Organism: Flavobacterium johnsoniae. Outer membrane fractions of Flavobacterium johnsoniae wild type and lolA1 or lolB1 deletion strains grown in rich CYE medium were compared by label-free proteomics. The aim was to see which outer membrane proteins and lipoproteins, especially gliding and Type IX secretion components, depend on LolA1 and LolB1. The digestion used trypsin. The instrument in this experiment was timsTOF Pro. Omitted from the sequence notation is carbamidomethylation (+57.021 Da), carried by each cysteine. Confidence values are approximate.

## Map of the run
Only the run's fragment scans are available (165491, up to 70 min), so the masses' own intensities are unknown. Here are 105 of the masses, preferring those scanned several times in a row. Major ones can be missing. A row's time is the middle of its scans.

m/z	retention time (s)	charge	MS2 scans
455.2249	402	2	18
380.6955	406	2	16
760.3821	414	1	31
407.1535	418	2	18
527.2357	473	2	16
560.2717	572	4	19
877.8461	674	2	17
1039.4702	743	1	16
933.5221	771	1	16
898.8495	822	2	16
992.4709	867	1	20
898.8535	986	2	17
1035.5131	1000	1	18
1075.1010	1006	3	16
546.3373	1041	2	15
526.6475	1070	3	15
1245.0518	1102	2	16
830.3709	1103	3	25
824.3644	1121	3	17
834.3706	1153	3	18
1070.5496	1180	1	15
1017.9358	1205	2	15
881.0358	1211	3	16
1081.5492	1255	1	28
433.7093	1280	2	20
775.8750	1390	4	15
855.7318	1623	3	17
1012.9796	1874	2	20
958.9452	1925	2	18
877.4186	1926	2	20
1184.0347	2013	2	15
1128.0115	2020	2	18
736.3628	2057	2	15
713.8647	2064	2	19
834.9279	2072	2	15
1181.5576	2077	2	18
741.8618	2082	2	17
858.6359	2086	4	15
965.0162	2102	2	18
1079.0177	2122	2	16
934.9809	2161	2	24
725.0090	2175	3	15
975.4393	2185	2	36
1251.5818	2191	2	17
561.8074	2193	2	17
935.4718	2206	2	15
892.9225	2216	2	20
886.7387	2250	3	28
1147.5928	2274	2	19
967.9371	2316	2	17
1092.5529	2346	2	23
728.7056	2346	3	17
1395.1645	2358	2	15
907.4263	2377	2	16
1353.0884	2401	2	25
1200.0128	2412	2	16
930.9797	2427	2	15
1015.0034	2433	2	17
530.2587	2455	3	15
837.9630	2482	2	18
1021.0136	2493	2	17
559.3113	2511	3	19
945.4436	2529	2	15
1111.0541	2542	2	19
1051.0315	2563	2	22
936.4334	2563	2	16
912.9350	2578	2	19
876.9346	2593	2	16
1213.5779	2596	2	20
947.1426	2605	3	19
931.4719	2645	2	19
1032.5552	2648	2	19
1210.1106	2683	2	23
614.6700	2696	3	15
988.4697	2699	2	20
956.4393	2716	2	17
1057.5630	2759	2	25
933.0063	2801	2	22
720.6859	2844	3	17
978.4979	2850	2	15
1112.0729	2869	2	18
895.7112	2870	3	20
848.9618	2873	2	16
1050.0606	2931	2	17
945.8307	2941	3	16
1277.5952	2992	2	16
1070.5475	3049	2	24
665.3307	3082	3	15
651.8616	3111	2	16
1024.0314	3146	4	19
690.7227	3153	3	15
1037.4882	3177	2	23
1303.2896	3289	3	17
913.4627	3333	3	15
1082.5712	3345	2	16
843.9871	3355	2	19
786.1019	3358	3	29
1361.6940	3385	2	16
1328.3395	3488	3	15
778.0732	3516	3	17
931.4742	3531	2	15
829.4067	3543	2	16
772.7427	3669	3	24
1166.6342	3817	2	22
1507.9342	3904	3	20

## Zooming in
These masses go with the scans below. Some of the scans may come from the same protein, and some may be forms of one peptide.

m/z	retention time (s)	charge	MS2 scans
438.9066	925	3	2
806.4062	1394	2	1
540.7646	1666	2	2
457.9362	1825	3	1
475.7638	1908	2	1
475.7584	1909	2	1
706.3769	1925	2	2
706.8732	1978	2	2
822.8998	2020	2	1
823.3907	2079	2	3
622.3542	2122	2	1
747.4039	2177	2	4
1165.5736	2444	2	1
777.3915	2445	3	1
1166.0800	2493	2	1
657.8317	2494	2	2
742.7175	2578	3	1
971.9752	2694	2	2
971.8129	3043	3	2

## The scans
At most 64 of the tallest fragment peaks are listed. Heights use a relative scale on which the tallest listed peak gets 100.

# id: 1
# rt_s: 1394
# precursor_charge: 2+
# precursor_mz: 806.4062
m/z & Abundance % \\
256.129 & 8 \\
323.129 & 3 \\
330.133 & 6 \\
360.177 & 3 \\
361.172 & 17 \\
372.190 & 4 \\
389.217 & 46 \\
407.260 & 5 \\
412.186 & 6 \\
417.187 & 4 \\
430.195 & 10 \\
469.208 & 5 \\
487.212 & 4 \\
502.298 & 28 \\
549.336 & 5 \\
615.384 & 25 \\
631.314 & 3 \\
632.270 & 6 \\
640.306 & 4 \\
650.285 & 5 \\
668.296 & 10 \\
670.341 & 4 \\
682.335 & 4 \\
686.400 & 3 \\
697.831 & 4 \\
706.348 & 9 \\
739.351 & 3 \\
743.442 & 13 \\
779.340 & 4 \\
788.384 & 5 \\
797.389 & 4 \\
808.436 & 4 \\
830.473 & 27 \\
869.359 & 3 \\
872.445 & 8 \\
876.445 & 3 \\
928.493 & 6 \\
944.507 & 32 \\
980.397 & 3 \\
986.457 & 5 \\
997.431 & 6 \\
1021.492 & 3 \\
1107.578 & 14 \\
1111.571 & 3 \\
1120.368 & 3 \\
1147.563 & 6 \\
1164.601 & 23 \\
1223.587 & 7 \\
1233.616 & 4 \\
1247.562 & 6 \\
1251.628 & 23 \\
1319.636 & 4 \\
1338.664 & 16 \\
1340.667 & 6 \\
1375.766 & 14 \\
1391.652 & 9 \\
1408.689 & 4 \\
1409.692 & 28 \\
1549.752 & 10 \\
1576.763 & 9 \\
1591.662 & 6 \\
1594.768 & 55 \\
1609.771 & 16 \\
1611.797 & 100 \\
Sequence: TTASSGYNSQLINAGK
Conf.: near certain
Could also be: n/a
Fragment annotation: {"b3-18": 256.13, "b4": 361.17, "y4-17": 372.19, "y4": 389.22, "b5-18": 430.20, "b6-18": 487.21, "y5": 502.30, "y6": 615.38, "b7-18": 650.29, "b7": 668.30, "y7": 743.44, "precursor-18^2": 797.39, "y8": 830.47, "b9": 869.36, "y9": 944.51, "b10-17": 980.40, "b10": 997.43, "y10": 1107.58, "y11-17": 1147.56, "y11": 1164.60, "b12": 1223.59, "y12-18": 1233.62, "y12": 1251.63, "b13-18": 1319.64, "y13": 1338.66, "b14-17": 1391.65, "b14": 1408.69, "y14": 1409.69, "precursor": 1611.80}

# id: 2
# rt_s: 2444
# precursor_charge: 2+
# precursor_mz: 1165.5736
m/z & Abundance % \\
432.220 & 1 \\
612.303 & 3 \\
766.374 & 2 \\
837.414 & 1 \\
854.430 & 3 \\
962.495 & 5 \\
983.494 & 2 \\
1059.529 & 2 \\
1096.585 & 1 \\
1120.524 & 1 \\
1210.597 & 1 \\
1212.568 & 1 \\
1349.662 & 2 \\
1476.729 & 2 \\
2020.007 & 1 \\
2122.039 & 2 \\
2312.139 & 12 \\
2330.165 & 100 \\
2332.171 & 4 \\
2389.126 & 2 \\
Sequence: VNNNGIEIQLDGTPVQTENFK
Conf.: very likely
Could also be: n/a
Fragment annotation: {"b6": 612.30, "y6": 766.37, "b8-17": 837.41, "b8": 854.43, "y8": 962.50, "b11": 1210.60, "y13": 1476.73, "precursor": 2330.17}

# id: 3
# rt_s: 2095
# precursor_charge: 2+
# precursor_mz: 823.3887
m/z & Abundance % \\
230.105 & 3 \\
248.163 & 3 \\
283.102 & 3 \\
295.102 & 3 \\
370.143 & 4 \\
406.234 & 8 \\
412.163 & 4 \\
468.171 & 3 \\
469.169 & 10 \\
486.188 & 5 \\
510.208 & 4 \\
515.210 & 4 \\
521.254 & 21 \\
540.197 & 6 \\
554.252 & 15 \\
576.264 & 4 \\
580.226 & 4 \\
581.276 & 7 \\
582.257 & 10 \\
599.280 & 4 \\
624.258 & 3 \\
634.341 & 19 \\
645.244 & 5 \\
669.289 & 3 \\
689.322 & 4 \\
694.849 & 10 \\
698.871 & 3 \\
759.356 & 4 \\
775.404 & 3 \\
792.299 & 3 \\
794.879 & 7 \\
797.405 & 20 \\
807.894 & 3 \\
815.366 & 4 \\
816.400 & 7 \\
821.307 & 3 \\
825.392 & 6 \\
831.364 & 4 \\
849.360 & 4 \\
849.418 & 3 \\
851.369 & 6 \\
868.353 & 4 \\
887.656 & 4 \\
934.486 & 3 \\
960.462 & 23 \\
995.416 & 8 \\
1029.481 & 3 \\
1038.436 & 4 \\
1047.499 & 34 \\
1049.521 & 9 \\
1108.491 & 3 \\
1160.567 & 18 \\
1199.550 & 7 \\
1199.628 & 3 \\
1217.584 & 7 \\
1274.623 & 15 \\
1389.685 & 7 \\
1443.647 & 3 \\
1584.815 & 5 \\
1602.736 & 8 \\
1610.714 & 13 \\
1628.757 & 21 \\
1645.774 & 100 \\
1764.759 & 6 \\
Sequence: GAENGGLSYYLDGTTK
Conf.: near certain
Could also be: n/a
Fragment annotation: {"y2": 248.16, "y4": 406.23, "b6-17": 469.17, "b6": 486.19, "y5": 521.25, "b7-18": 581.28, "b7-17": 582.26, "b7": 599.28, "y6": 634.34, "b8-17": 669.29, "y13^2": 694.85, "y14^2": 759.36, "y15^2": 794.88, "y7": 797.41, "b9-18": 831.36, "b9": 849.36, "y8": 960.46, "b10-17": 995.42, "y9-18": 1029.48, "y9": 1047.50, "b11-17": 1108.49, "y10": 1160.57, "y11": 1217.58, "y12": 1274.62, "precursor": 1645.77}

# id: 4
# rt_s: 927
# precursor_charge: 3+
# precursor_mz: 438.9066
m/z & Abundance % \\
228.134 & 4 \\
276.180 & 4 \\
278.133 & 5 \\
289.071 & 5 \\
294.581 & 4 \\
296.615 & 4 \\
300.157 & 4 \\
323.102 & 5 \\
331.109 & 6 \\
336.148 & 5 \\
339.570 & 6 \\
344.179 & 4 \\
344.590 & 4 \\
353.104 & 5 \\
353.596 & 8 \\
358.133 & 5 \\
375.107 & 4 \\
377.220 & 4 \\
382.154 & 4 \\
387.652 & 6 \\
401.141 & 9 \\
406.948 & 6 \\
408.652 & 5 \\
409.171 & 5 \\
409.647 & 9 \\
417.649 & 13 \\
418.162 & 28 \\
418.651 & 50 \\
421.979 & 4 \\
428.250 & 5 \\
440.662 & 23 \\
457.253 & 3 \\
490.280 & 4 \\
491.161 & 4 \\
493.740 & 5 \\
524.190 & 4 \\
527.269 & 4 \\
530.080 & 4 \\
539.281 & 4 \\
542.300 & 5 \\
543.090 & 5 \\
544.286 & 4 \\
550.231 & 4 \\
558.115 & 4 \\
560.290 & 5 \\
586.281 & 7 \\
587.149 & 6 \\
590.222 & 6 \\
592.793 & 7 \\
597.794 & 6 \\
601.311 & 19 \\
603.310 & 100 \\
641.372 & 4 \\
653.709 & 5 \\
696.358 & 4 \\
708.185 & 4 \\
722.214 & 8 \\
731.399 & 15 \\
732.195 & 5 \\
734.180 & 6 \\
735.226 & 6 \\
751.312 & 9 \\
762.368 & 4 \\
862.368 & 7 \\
Sequence: LNENLKPETTR
Conf.: near certain
Could also be: n/a
Fragment annotation: {"b2": 228.13, "internal-NEN": 358.13, "y3": 377.22, "y9^2": 544.29, "y5-17": 586.28, "y10-17^2": 592.79, "y10^2": 601.31, "y5": 603.31, "y6": 731.40}

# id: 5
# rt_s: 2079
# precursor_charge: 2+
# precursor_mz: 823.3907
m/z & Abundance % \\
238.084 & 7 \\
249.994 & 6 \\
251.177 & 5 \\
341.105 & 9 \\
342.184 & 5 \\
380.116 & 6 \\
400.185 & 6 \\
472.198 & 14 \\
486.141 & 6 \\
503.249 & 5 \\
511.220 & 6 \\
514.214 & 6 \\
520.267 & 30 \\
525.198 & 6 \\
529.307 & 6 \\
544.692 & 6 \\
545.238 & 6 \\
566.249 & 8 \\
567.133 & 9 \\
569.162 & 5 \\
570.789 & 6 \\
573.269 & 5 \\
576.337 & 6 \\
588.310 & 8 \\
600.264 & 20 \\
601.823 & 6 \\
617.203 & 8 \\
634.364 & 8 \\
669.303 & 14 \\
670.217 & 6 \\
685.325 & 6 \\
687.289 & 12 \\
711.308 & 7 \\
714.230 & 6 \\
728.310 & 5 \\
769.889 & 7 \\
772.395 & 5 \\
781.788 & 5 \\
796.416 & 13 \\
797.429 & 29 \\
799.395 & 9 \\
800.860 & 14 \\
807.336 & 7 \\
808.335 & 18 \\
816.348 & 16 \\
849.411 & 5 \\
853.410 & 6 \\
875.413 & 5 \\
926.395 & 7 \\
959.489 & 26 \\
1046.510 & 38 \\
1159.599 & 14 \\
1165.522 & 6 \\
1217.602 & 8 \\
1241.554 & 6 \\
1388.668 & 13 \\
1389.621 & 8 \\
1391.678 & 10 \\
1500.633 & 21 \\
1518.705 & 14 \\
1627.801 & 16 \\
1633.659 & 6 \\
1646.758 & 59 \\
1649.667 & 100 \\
Sequence: GAEN(+0.98)GGLSYYLNGTTK
Conf.: likely
Could also be: n/a
Fragment annotation: {"y5-17": 503.25, "y5": 520.27, "b7": 600.26, "b8": 687.29, "y7": 796.42, "y8": 959.49, "y9": 1046.51, "y10": 1159.60, "y13": 1388.67}

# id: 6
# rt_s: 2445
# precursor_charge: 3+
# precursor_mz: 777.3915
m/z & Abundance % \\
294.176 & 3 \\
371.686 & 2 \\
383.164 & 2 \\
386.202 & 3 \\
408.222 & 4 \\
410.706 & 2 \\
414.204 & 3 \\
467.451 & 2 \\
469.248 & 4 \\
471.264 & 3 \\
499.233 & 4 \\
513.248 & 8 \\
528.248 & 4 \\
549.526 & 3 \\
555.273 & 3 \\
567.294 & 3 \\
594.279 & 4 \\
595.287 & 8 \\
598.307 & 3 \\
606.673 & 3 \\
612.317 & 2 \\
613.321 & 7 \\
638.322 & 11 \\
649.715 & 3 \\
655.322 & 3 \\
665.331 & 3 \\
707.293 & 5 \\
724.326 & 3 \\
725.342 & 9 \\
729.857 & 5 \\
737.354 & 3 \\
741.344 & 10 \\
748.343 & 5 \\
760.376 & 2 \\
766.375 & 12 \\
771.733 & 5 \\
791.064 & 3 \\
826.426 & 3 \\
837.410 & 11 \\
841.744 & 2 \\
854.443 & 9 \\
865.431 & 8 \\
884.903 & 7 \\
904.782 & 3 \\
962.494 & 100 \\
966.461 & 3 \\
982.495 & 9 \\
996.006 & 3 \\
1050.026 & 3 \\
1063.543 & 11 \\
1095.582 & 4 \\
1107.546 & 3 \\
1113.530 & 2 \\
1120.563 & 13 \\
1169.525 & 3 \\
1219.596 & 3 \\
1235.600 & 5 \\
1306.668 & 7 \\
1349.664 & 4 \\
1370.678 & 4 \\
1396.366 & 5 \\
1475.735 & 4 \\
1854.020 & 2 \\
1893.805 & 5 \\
Same neutral mass as scan 2, at another charge and at about the same time. The peaks in common include scan 2's b6, b8, y6 and y8.
Sequence: VNNNGIEIQLDGTPVQTENFK
Conf.: near certain
Could also be: n/a
Fragment annotation: {"y2": 294.18, "y3": 408.22, "b5": 499.23, "b6-17": 595.29, "b6": 612.32, "y5": 638.32, "b7-17": 724.33, "y13-18^2": 729.86, "b7": 741.34, "y6": 766.38, "b8-17": 837.41, "b8": 854.44, "y7": 865.43, "y8": 962.49, "b9": 982.50, "y19-18^2": 1050.03, "y9": 1063.54, "b10": 1095.58, "y20-17^2": 1107.55, "y10": 1120.56, "y11": 1235.60}

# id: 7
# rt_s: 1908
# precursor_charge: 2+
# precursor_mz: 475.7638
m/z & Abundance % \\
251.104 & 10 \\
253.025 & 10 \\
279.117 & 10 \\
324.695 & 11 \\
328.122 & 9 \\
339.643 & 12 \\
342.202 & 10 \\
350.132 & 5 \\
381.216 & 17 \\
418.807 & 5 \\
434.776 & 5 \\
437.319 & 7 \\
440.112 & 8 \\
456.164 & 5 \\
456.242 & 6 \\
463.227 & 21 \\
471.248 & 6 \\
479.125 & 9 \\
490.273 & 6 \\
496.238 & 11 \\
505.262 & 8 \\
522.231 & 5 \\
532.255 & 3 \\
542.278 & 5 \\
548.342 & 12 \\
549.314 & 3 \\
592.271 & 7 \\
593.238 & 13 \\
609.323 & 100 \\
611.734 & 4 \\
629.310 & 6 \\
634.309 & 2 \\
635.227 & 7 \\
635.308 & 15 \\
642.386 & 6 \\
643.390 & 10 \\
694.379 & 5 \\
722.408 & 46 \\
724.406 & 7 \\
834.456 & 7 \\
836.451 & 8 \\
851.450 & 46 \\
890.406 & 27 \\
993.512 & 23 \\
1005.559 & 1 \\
Sequence: VEILDYAK
Conf.: near certain
Could also be: n/a
Fragment annotation: {"b3": 342.20, "internal-DYA": 350.13, "y3": 381.22, "internal-EILD": 471.25, "y4": 496.24, "internal-ILDY": 505.26, "y5": 609.32, "y6": 722.41, "y7": 851.45}

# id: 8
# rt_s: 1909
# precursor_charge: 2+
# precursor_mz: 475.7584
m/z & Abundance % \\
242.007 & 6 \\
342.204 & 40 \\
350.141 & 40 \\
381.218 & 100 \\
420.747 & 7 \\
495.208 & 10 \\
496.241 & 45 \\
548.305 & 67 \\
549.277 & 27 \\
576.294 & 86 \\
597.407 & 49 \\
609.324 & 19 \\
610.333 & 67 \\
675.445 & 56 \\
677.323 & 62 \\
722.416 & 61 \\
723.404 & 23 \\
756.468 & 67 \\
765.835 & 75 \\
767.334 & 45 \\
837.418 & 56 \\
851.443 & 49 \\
The same precursor as scan 7 and at about the same time. The peaks in common include scan 7's b3, y3, y4, y5, y6 and y7.
Sequence: VEILDYAK
Conf.: very likely
Could also be: n/a
Fragment annotation: {"b3": 342.20, "y3": 381.22, "y4": 496.24, "y5": 609.32, "y6": 722.42, "y7": 851.44}

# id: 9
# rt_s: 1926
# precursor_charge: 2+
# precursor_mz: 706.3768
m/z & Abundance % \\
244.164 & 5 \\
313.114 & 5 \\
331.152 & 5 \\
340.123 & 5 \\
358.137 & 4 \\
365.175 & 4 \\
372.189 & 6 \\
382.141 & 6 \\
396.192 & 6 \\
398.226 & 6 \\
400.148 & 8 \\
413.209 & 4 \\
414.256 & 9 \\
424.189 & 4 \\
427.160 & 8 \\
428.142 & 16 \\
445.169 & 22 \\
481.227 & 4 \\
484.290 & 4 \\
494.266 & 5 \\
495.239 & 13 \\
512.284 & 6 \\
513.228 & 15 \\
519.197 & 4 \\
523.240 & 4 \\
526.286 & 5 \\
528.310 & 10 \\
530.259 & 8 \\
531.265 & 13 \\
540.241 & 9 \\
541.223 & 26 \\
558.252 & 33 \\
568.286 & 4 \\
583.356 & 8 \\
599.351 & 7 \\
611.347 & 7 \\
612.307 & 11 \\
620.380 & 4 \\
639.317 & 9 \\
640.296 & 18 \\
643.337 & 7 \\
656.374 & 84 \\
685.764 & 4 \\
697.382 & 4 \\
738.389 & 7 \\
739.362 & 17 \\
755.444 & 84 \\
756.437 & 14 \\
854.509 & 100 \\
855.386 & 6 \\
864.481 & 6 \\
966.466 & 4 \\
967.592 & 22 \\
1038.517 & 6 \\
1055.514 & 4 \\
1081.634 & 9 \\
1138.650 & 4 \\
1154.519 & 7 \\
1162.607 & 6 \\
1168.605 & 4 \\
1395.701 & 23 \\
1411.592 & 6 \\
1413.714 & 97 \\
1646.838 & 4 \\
Sequence: DASGNIVVGANGLPK
Conf.: near certain
Could also be: n/a
Fragment annotation: {"y2": 244.16, "b4-18": 313.11, "internal-SGNI": 372.19, "b5-18": 427.16, "b5-17": 428.14, "b5": 445.17, "y5": 528.31, "a6": 530.26, "b6-18": 540.24, "b6-17": 541.22, "b6": 558.25, "y6": 599.35, "b7-18": 639.32, "b7-17": 640.30, "y7": 656.37, "precursor-18^2": 697.38, "b8-18": 738.39, "b8-17": 739.36, "y8": 755.44, "y9": 854.51, "y10": 967.59, "b12": 1055.51, "y11": 1081.63, "y12": 1138.65, "b13": 1168.61}

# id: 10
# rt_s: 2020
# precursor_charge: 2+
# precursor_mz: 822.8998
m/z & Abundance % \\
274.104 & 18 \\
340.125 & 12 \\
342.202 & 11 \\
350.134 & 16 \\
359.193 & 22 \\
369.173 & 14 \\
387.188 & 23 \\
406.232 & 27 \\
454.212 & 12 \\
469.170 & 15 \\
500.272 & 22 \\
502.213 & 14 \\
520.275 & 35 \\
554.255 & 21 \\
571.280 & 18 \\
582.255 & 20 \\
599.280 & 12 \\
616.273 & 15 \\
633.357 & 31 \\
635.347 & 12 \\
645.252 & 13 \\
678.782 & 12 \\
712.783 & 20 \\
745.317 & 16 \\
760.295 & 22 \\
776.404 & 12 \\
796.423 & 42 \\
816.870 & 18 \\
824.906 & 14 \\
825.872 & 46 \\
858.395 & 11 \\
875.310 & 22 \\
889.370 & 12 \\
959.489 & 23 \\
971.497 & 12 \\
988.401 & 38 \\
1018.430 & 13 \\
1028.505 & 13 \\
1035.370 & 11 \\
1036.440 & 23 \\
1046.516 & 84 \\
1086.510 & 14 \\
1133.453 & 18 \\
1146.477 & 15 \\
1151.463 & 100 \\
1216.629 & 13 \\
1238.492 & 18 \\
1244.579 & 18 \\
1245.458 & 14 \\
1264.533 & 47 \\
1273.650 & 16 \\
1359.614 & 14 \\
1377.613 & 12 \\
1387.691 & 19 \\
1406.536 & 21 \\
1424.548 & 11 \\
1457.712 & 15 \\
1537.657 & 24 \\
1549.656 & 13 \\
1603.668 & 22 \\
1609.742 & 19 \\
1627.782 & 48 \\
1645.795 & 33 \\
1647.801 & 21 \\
Sequence: GAENGGLSYYLNGTTK
Conf.: near certain
Could also be: n/a
Fragment annotation: {"y4": 406.23, "b6-17": 469.17, "y5": 520.28, "b7-17": 582.26, "b7": 599.28, "y6": 633.36, "y7": 796.42, "y8": 959.49, "y9-18": 1028.51, "y9": 1046.52, "y11": 1216.63, "y12": 1273.65, "y13": 1387.69}

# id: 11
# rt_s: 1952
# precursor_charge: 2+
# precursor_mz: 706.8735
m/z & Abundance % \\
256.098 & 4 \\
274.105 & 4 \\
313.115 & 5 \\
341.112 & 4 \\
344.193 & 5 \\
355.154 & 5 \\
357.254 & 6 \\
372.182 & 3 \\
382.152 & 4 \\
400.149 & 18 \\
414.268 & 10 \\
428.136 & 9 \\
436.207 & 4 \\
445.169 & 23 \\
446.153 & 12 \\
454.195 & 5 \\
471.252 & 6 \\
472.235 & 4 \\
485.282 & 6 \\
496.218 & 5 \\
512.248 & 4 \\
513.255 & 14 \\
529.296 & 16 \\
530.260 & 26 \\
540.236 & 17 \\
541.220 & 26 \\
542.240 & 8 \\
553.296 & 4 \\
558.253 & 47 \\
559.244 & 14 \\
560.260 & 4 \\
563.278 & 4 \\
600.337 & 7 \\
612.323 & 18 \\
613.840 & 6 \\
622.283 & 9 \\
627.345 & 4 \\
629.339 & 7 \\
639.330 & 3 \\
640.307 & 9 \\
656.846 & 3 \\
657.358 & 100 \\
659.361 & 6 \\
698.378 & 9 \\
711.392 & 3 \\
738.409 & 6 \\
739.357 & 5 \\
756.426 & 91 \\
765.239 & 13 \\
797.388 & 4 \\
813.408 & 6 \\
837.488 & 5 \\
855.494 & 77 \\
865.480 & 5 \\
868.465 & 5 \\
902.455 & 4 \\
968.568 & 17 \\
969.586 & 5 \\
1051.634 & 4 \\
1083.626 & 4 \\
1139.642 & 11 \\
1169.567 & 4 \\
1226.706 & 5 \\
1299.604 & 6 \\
Relative to scan 9, this peptide measures about 0.99 Da heavier. Recurring here: that scan's b5 and b6. Moved by the same mass: scan 9's y5 to 529.30, y6 to 600.34, y7 to 657.36, y8 to 756.43, y9 to 855.49.
Sequence: DASGNIVVGAN(+0.98)GLPK
Conf.: near certain
Could also be: n/a
Fragment annotation: {"b3": 274.11, "b4-18": 313.12, "y3": 357.25, "y4": 414.27, "b5-17": 428.14, "b5": 445.17, "y5": 529.30, "a6": 530.26, "b6-18": 540.24, "b6-17": 541.22, "b6": 558.25, "y6": 600.34, "y13^2": 613.84, "y7": 657.36, "b8-17": 739.36, "y8": 756.43, "b9": 813.41, "y9": 855.49, "y10": 968.57, "y12": 1139.64, "b13": 1169.57}

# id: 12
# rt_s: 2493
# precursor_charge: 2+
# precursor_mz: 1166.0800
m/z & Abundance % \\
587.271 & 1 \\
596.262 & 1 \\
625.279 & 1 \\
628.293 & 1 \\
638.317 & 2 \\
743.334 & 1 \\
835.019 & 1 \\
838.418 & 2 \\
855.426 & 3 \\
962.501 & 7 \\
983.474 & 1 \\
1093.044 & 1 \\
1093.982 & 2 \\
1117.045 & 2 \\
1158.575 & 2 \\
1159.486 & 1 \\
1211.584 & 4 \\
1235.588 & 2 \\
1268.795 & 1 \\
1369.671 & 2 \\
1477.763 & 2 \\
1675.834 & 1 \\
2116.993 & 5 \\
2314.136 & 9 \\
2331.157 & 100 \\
Relative to scan 6, this peptide measures about 0.99 Da heavier. The peaks in common include scan 6's y5, y8 and y11. Shifted by that mass: that scan's b8 to 855.43, b9 to 983.47.
Sequence: VNNN(+0.98)GIEIQLDGTPVQTENFK
Conf.: likely
Could also be: VN(+0.98)NNGIEIQLDGTPVQTENFK (long shot); VNN(+0.98)NGIEIQLDGTPVQTENFK (long shot)
Positional isomers that this scan does not fully resolve.
Fragment annotation, taking the likeliest candidate: {"b6-17": 596.26, "y5": 638.32, "b8": 855.43, "y8": 962.50, "b9": 983.47, "b11": 1211.58, "y11": 1235.59, "b13": 1369.67, "b16-18": 1675.83, "precursor": 2331.16}

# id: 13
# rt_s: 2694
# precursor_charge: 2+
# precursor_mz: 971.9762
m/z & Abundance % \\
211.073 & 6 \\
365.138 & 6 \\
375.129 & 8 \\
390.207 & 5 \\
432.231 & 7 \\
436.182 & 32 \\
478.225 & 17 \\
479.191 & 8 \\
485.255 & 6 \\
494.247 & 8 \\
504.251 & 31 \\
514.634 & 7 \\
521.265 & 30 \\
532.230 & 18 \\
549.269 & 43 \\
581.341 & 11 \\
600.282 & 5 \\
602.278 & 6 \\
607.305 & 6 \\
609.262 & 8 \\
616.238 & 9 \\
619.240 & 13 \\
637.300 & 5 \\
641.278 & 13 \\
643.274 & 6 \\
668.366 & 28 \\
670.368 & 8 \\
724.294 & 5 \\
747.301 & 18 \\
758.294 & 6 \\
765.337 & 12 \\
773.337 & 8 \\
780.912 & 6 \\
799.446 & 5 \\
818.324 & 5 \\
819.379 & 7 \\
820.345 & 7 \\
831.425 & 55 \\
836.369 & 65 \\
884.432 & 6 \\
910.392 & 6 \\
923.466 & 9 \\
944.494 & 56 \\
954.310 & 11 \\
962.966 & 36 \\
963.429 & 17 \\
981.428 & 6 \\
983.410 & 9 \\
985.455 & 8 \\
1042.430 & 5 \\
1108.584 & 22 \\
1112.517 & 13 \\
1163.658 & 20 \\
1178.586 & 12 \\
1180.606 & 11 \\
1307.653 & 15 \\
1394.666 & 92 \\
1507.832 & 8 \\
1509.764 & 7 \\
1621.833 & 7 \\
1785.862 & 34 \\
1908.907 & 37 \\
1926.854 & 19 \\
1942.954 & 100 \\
Sequence: ASYNISEAYIYSSTFVK
Conf.: near certain
Could also be: n/a
Fragment annotation: {"b4": 436.18, "internal-SYNI": 478.23, "b5-17": 532.23, "b5": 549.27, "y6": 668.37, "b7": 765.34, "y7": 831.43, "b8": 836.37, "y15-17^2": 884.43, "y8": 944.49, "precursor-18^2": 962.97, "b9-18": 981.43, "b10": 1112.52, "y10": 1178.59, "y11": 1307.65, "y12": 1394.67, "y14": 1621.83}

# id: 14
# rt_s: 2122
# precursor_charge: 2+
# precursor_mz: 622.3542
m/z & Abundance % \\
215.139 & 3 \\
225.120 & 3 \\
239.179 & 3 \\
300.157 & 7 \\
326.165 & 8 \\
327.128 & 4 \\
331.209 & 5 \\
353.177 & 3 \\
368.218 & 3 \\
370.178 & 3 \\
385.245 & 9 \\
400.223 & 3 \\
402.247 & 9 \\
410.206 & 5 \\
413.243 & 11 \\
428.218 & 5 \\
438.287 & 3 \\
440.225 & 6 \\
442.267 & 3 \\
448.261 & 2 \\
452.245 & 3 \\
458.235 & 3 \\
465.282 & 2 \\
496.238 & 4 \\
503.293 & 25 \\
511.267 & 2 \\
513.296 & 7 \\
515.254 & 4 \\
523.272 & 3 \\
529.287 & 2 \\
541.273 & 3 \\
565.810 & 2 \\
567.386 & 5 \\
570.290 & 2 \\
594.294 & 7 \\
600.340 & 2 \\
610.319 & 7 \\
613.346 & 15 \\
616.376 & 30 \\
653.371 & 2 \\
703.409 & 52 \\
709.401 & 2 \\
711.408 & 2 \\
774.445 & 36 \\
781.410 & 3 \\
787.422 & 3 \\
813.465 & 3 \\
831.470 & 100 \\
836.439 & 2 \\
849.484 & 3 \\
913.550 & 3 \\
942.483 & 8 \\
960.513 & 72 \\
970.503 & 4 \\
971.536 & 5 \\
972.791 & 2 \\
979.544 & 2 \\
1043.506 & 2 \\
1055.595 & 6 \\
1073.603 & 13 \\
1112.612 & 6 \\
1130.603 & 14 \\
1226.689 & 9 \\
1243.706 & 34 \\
Sequence: LGLEGASITAVGR
Conf.: near certain
Could also be: n/a
Fragment annotation: {"internal-IT": 215.14, "internal-GLE": 300.16, "y3": 331.21, "a4": 385.25, "y4": 402.25, "b4": 413.24, "b5-18": 452.25, "y5": 503.29, "y12^2": 565.81, "b7-18": 610.32, "precursor-18^2": 613.35, "y6": 616.38, "y7": 703.41, "y8": 774.45, "y9-18": 813.47, "y9": 831.47, "y10": 960.51, "y11-18": 1055.60, "y11": 1073.60, "y12-18": 1112.61, "y12": 1130.60, "precursor": 1243.71}

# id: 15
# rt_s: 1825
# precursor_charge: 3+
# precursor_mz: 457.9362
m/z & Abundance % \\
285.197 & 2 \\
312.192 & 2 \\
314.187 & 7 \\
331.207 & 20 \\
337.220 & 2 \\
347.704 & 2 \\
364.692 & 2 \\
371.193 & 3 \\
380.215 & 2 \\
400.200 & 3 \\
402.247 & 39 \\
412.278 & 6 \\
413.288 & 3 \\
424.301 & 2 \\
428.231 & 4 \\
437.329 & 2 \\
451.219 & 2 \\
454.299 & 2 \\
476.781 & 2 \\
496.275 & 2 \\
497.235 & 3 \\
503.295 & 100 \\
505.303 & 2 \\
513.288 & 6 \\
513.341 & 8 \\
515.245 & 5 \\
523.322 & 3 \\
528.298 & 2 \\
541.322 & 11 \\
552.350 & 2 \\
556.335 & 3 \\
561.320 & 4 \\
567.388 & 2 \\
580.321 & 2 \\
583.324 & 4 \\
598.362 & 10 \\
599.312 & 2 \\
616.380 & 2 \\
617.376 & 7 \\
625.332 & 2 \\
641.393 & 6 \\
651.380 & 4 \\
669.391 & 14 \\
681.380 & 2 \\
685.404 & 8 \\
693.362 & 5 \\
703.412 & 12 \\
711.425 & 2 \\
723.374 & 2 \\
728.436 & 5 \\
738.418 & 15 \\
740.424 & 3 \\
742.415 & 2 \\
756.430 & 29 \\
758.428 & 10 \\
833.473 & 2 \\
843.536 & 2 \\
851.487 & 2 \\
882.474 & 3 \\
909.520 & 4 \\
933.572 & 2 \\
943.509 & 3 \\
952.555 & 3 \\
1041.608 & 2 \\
Compared with scan 14, this peptide measures about 128.09 Da heavier. The peaks in common include that scan's y3, y4, y5, y6 and y7.
Sequence: KLGLEGASITAVGR
Conf.: very likely
Could also be: n/a
Fragment annotation: {"y3-17": 314.19, "y3": 331.21, "internal-LEGA": 371.19, "y4": 402.25, "b10-18^2": 476.78, "y5": 503.30, "b5-18": 523.32, "y11-18^2": 528.30, "b6": 598.36, "y6": 616.38, "b7-18": 651.38, "b7": 669.39, "y7-18": 685.40, "y7": 703.41, "a8": 728.44, "b8-18": 738.42, "b8": 756.43, "b9-18": 851.49, "b10-18": 952.56, "b11": 1041.61}

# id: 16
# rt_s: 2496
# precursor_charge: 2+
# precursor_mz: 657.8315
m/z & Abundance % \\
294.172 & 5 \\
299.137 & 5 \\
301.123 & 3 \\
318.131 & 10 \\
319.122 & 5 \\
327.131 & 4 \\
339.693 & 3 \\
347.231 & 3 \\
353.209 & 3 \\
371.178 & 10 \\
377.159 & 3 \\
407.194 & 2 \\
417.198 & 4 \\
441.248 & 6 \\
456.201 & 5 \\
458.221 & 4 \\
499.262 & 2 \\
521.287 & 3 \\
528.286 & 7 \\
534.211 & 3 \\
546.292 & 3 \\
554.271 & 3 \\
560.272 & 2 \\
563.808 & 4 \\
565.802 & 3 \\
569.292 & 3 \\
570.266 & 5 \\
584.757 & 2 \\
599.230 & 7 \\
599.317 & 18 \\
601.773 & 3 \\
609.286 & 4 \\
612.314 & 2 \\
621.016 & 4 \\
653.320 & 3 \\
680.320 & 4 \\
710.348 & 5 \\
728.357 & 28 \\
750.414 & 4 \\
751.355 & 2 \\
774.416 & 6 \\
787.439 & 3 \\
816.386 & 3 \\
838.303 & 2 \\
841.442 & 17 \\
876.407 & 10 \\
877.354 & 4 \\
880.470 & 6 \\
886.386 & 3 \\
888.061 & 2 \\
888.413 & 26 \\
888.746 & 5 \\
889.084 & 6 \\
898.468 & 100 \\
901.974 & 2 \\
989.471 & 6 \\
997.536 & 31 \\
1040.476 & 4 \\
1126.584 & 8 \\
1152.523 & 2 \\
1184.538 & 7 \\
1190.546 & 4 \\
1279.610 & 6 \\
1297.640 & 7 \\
Sequence: STEVGLEASFFK
Conf.: near certain
Could also be: n/a
Fragment annotation: {"b3": 318.13, "b4": 417.20, "y3": 441.25, "b5-18": 456.20, "y9^2": 499.26, "y4": 528.29, "b6-18": 569.29, "y5": 599.32, "y6-18": 710.35, "y6": 728.36, "y7": 841.44, "y8-18": 880.47, "y8": 898.47, "y9": 997.54, "y10": 1126.58}

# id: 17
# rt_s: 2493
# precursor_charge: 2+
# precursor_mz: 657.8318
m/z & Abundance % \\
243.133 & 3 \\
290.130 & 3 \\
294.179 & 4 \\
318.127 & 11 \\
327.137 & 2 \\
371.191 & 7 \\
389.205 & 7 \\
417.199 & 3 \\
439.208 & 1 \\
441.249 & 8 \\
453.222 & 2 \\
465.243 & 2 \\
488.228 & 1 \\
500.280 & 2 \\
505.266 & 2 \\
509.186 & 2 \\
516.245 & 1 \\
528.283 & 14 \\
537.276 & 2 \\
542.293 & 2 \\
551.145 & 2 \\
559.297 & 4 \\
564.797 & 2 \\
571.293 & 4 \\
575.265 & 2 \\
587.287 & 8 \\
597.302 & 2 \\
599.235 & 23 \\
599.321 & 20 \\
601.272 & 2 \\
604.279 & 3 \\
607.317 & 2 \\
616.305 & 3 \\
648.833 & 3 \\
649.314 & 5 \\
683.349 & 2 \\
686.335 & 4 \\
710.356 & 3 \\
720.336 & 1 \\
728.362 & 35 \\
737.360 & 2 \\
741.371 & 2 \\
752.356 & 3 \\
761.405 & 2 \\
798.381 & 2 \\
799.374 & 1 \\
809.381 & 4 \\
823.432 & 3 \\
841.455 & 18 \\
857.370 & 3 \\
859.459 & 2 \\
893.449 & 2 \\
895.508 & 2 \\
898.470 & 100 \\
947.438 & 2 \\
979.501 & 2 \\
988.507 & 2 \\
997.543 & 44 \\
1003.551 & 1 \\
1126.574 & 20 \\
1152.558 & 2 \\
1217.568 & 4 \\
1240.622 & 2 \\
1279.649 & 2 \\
The same precursor as scan 16 and at about the same time. Recurring here: that scan's y3, y4, y5, y6, y7, y8, y9 and y10.
Sequence: STEVGLEASFFK
Conf.: near certain
Could also be: n/a
Fragment annotation: {"internal-LE": 243.13, "a3": 290.13, "y2": 294.18, "b3": 318.13, "internal-GLEA": 371.19, "a4": 389.21, "b4": 417.20, "y3": 441.25, "y4": 528.28, "y5": 599.32, "precursor-18^2": 648.83, "precursor-17^2": 649.31, "y6-18": 710.36, "y6": 728.36, "y7-18": 823.43, "y7": 841.46, "y8": 898.47, "y9": 997.54, "y10": 1126.57}

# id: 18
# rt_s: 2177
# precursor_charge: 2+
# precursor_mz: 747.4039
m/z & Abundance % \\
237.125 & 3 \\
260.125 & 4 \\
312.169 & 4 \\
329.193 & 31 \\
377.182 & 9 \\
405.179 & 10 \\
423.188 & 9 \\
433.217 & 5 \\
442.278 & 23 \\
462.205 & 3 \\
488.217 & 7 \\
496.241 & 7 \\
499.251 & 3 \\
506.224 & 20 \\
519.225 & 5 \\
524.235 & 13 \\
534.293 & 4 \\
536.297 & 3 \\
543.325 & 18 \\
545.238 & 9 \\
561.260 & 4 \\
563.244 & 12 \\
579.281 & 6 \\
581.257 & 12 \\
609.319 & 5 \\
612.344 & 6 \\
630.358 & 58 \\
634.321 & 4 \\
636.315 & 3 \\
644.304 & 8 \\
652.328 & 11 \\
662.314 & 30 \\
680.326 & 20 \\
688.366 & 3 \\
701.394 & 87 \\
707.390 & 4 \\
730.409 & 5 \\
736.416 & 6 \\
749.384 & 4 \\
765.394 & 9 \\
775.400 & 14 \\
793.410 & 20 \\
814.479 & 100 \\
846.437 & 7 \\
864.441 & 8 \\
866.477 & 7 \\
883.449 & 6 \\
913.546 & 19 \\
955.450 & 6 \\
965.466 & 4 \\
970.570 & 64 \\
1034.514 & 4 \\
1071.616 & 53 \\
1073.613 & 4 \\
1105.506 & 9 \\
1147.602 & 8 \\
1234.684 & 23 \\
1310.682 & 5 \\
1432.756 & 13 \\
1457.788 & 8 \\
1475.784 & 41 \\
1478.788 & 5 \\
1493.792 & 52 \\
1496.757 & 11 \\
Sequence: TGTYTGVLASTLPGR
Conf.: near certain
Could also be: n/a
Fragment annotation: {"b3": 260.13, "y3-17": 312.17, "y3": 329.19, "b4-18": 405.18, "b4": 423.19, "y4": 442.28, "a5": 496.24, "b5-18": 506.22, "b5": 524.24, "y5": 543.33, "b6-18": 563.24, "b6": 581.26, "y6-18": 612.34, "y6": 630.36, "a7": 652.33, "b7-18": 662.31, "b7": 680.33, "y14-17^2": 688.37, "y7": 701.39, "b8-18": 775.40, "b8": 793.41, "y8": 814.48, "b9-18": 846.44, "b9": 864.44, "y9": 913.55, "y10": 970.57, "b11-18": 1034.51, "y11": 1071.62, "b12-18": 1147.60, "y12": 1234.68, "precursor": 1493.79}

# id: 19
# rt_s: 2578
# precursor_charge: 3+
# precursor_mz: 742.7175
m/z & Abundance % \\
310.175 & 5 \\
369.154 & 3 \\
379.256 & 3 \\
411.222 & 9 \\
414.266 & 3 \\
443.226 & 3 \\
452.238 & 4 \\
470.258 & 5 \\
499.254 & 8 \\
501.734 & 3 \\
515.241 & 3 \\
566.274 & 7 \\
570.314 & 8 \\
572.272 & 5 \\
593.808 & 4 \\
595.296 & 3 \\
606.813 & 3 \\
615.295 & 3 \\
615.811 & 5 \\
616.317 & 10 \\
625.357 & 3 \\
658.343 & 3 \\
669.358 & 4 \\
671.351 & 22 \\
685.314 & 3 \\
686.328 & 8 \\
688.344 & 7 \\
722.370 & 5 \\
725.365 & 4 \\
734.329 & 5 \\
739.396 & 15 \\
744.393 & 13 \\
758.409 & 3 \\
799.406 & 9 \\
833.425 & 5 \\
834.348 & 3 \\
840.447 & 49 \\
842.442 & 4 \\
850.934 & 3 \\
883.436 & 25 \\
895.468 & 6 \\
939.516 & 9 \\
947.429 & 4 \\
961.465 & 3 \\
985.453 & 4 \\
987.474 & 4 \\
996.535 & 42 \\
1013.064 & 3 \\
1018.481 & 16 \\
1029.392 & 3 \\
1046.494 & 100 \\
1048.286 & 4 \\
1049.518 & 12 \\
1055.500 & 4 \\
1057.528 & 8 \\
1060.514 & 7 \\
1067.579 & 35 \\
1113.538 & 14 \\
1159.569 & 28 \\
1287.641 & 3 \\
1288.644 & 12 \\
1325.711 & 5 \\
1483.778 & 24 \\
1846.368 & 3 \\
Sequence: VLGHYTPDYLAGVTNTLTYK
Conf.: near certain
Could also be: n/a
Fragment annotation: {"y2": 310.18, "y3": 411.22, "y8^2": 470.26, "b5": 570.31, "b11-18^2": 606.81, "b11^2": 615.81, "y5": 625.36, "b6": 671.35, "y6-17": 722.37, "y6": 739.40, "b14^2": 744.39, "y7": 840.45, "b8": 883.44, "y8": 939.52, "y9": 996.54, "b9": 1046.49, "y10": 1067.58, "b10": 1159.57, "b12": 1287.64, "y12-18": 1325.71}

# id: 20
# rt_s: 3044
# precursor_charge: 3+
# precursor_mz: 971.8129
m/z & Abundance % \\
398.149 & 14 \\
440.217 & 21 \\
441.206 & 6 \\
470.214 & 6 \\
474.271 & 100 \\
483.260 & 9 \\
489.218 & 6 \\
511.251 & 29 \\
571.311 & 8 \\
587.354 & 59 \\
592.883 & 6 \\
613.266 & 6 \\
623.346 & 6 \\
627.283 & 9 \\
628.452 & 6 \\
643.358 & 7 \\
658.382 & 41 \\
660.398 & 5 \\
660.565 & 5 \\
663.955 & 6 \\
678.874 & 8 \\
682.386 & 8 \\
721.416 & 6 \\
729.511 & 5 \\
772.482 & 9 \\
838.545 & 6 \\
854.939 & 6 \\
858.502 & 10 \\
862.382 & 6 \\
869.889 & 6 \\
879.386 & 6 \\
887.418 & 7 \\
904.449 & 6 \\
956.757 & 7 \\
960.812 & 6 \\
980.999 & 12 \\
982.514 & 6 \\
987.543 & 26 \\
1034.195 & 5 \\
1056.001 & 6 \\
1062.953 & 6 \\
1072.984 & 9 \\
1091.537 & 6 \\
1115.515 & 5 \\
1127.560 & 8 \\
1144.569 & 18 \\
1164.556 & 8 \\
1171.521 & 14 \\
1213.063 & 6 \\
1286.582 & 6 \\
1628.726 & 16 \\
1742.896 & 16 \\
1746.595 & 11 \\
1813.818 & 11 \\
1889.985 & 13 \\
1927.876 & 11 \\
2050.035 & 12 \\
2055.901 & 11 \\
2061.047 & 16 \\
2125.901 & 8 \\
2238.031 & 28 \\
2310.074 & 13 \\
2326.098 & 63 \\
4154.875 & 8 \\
Sequence: DAPNIDPETAFNTGNAQGLESLALPTTR
Conf.: very likely
Could also be: n/a
Fragment annotation: {"y4": 474.27, "b5": 511.25, "y5": 587.35, "y12^2": 643.36, "y6": 658.38, "y13^2": 678.87, "y8": 858.50, "y19^2": 981.00, "y9": 987.54, "y22^2": 1144.57, "b11": 1171.52, "b16": 1628.73, "y17": 1742.90, "b18": 1813.82, "y18": 1889.99, "b20": 2055.90, "b21-17": 2125.90, "b22-18": 2238.03, "b23-17": 2310.07}

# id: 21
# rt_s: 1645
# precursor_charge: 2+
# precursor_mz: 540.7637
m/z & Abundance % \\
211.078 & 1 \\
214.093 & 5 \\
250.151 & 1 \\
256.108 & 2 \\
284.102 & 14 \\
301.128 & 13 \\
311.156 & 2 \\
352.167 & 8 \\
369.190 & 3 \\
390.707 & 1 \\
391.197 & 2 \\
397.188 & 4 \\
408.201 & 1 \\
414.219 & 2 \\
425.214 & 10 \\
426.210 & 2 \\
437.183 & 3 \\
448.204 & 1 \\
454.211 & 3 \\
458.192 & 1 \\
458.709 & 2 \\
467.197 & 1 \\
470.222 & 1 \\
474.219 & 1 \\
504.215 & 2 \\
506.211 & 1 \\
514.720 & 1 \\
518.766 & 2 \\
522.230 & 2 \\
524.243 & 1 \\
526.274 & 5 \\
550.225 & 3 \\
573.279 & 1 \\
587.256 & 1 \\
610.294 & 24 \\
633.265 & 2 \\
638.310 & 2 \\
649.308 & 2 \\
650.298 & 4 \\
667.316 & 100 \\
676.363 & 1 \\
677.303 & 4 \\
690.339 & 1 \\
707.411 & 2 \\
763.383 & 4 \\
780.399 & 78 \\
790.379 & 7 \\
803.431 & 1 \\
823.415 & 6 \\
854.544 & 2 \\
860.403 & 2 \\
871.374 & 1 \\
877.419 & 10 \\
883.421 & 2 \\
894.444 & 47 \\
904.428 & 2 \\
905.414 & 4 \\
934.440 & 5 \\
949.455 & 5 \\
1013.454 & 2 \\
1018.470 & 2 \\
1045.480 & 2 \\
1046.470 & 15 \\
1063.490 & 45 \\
Sequence: WNIGANYSR
Conf.: near certain
Could also be: n/a
Fragment annotation: {"b2-17": 284.10, "b2": 301.13, "y7^2": 390.71, "b3-17": 397.19, "y3": 425.21, "b4-17": 454.21, "y4-17": 522.23, "y5": 610.29, "b6-18": 638.31, "y6-18": 649.31, "y6": 667.32, "y7": 780.40, "y8-17": 877.42, "y8": 894.44}

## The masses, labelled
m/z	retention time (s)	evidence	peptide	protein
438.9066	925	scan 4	LNENLKPETTR	SusC-like TonB-dependent receptor (A5FBC3)
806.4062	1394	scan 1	TTASSGYNSQLINAGK	SusC-like TonB-dependent receptor (A5FBC3)
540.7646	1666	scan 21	WNIGANYSR	SusC-like TonB-dependent receptor (A5FBC3)
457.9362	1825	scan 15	KLGLEGASITAVGR	SusC-like TonB-dependent receptor (A5FBC3)
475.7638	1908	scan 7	VEILDYAK	SusC-like TonB-dependent receptor (A5FBC3)
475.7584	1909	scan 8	VEILDYAK	SusC-like TonB-dependent receptor (A5FBC3)
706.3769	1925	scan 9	DASGNIVVGANGLPK	SusC-like TonB-dependent receptor (A5FBC3)
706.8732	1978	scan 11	DASGNIVVGAN(+0.98)GLPK	SusC-like TonB-dependent receptor (A5FBC3)
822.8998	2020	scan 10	GAENGGLSYYLNGTTK	SusC-like TonB-dependent receptor (A5FBC3)
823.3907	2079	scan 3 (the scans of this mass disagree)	GAENGGLSYYLDGTTK	SusC-like TonB-dependent receptor (A5FBC3) (or a close relative)
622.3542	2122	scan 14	LGLEGASITAVGR	SusC-like TonB-dependent receptor (A5FBC3)
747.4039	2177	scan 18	TGTYTGVLASTLPGR	SusC-like TonB-dependent receptor (A5FBC3)
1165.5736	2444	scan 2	VNNNGIEIQLDGTPVQTENFK	SusC-like TonB-dependent receptor (A5FBC3)
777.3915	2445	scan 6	VNNNGIEIQLDGTPVQTENFK	SusC-like TonB-dependent receptor (A5FBC3)
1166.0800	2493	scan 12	VNNN(+0.98)GIEIQLDGTPVQTENFK (site uncertain)	SusC-like TonB-dependent receptor (A5FBC3)
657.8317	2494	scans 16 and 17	STEVGLEASFFK	SusC-like TonB-dependent receptor (A5FBC3)
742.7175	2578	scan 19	VLGHYTPDYLAGVTNTLTYK	SusC-like TonB-dependent receptor (A5FBC3)
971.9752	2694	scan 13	ASYNISEAYIYSSTFVK	SusC-like TonB-dependent receptor (A5FBC3)
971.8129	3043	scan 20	DAPNIDPETAFNTGNAQGLESLALPTTR	SusC-like TonB-dependent receptor (A5FBC3)

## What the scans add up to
- Scans 1, 2, 3, 4, 6, 7, 8, 9, 10, 11, 12, 13, 14, 15, 16, 17, 18, 19, 20 and 21: 15 peptides of SusC-like TonB-dependent receptor (Fjoh_4500, A5FBC3). These scans cover residues 696-718, 741-786, 791-798, 832-846, 853-872, 895-925, 967-983, 1000-1013 and 1021-1048 of its 1058 residues. 1 of the peptides could also come from a close relative. Scan 5 may belong here too.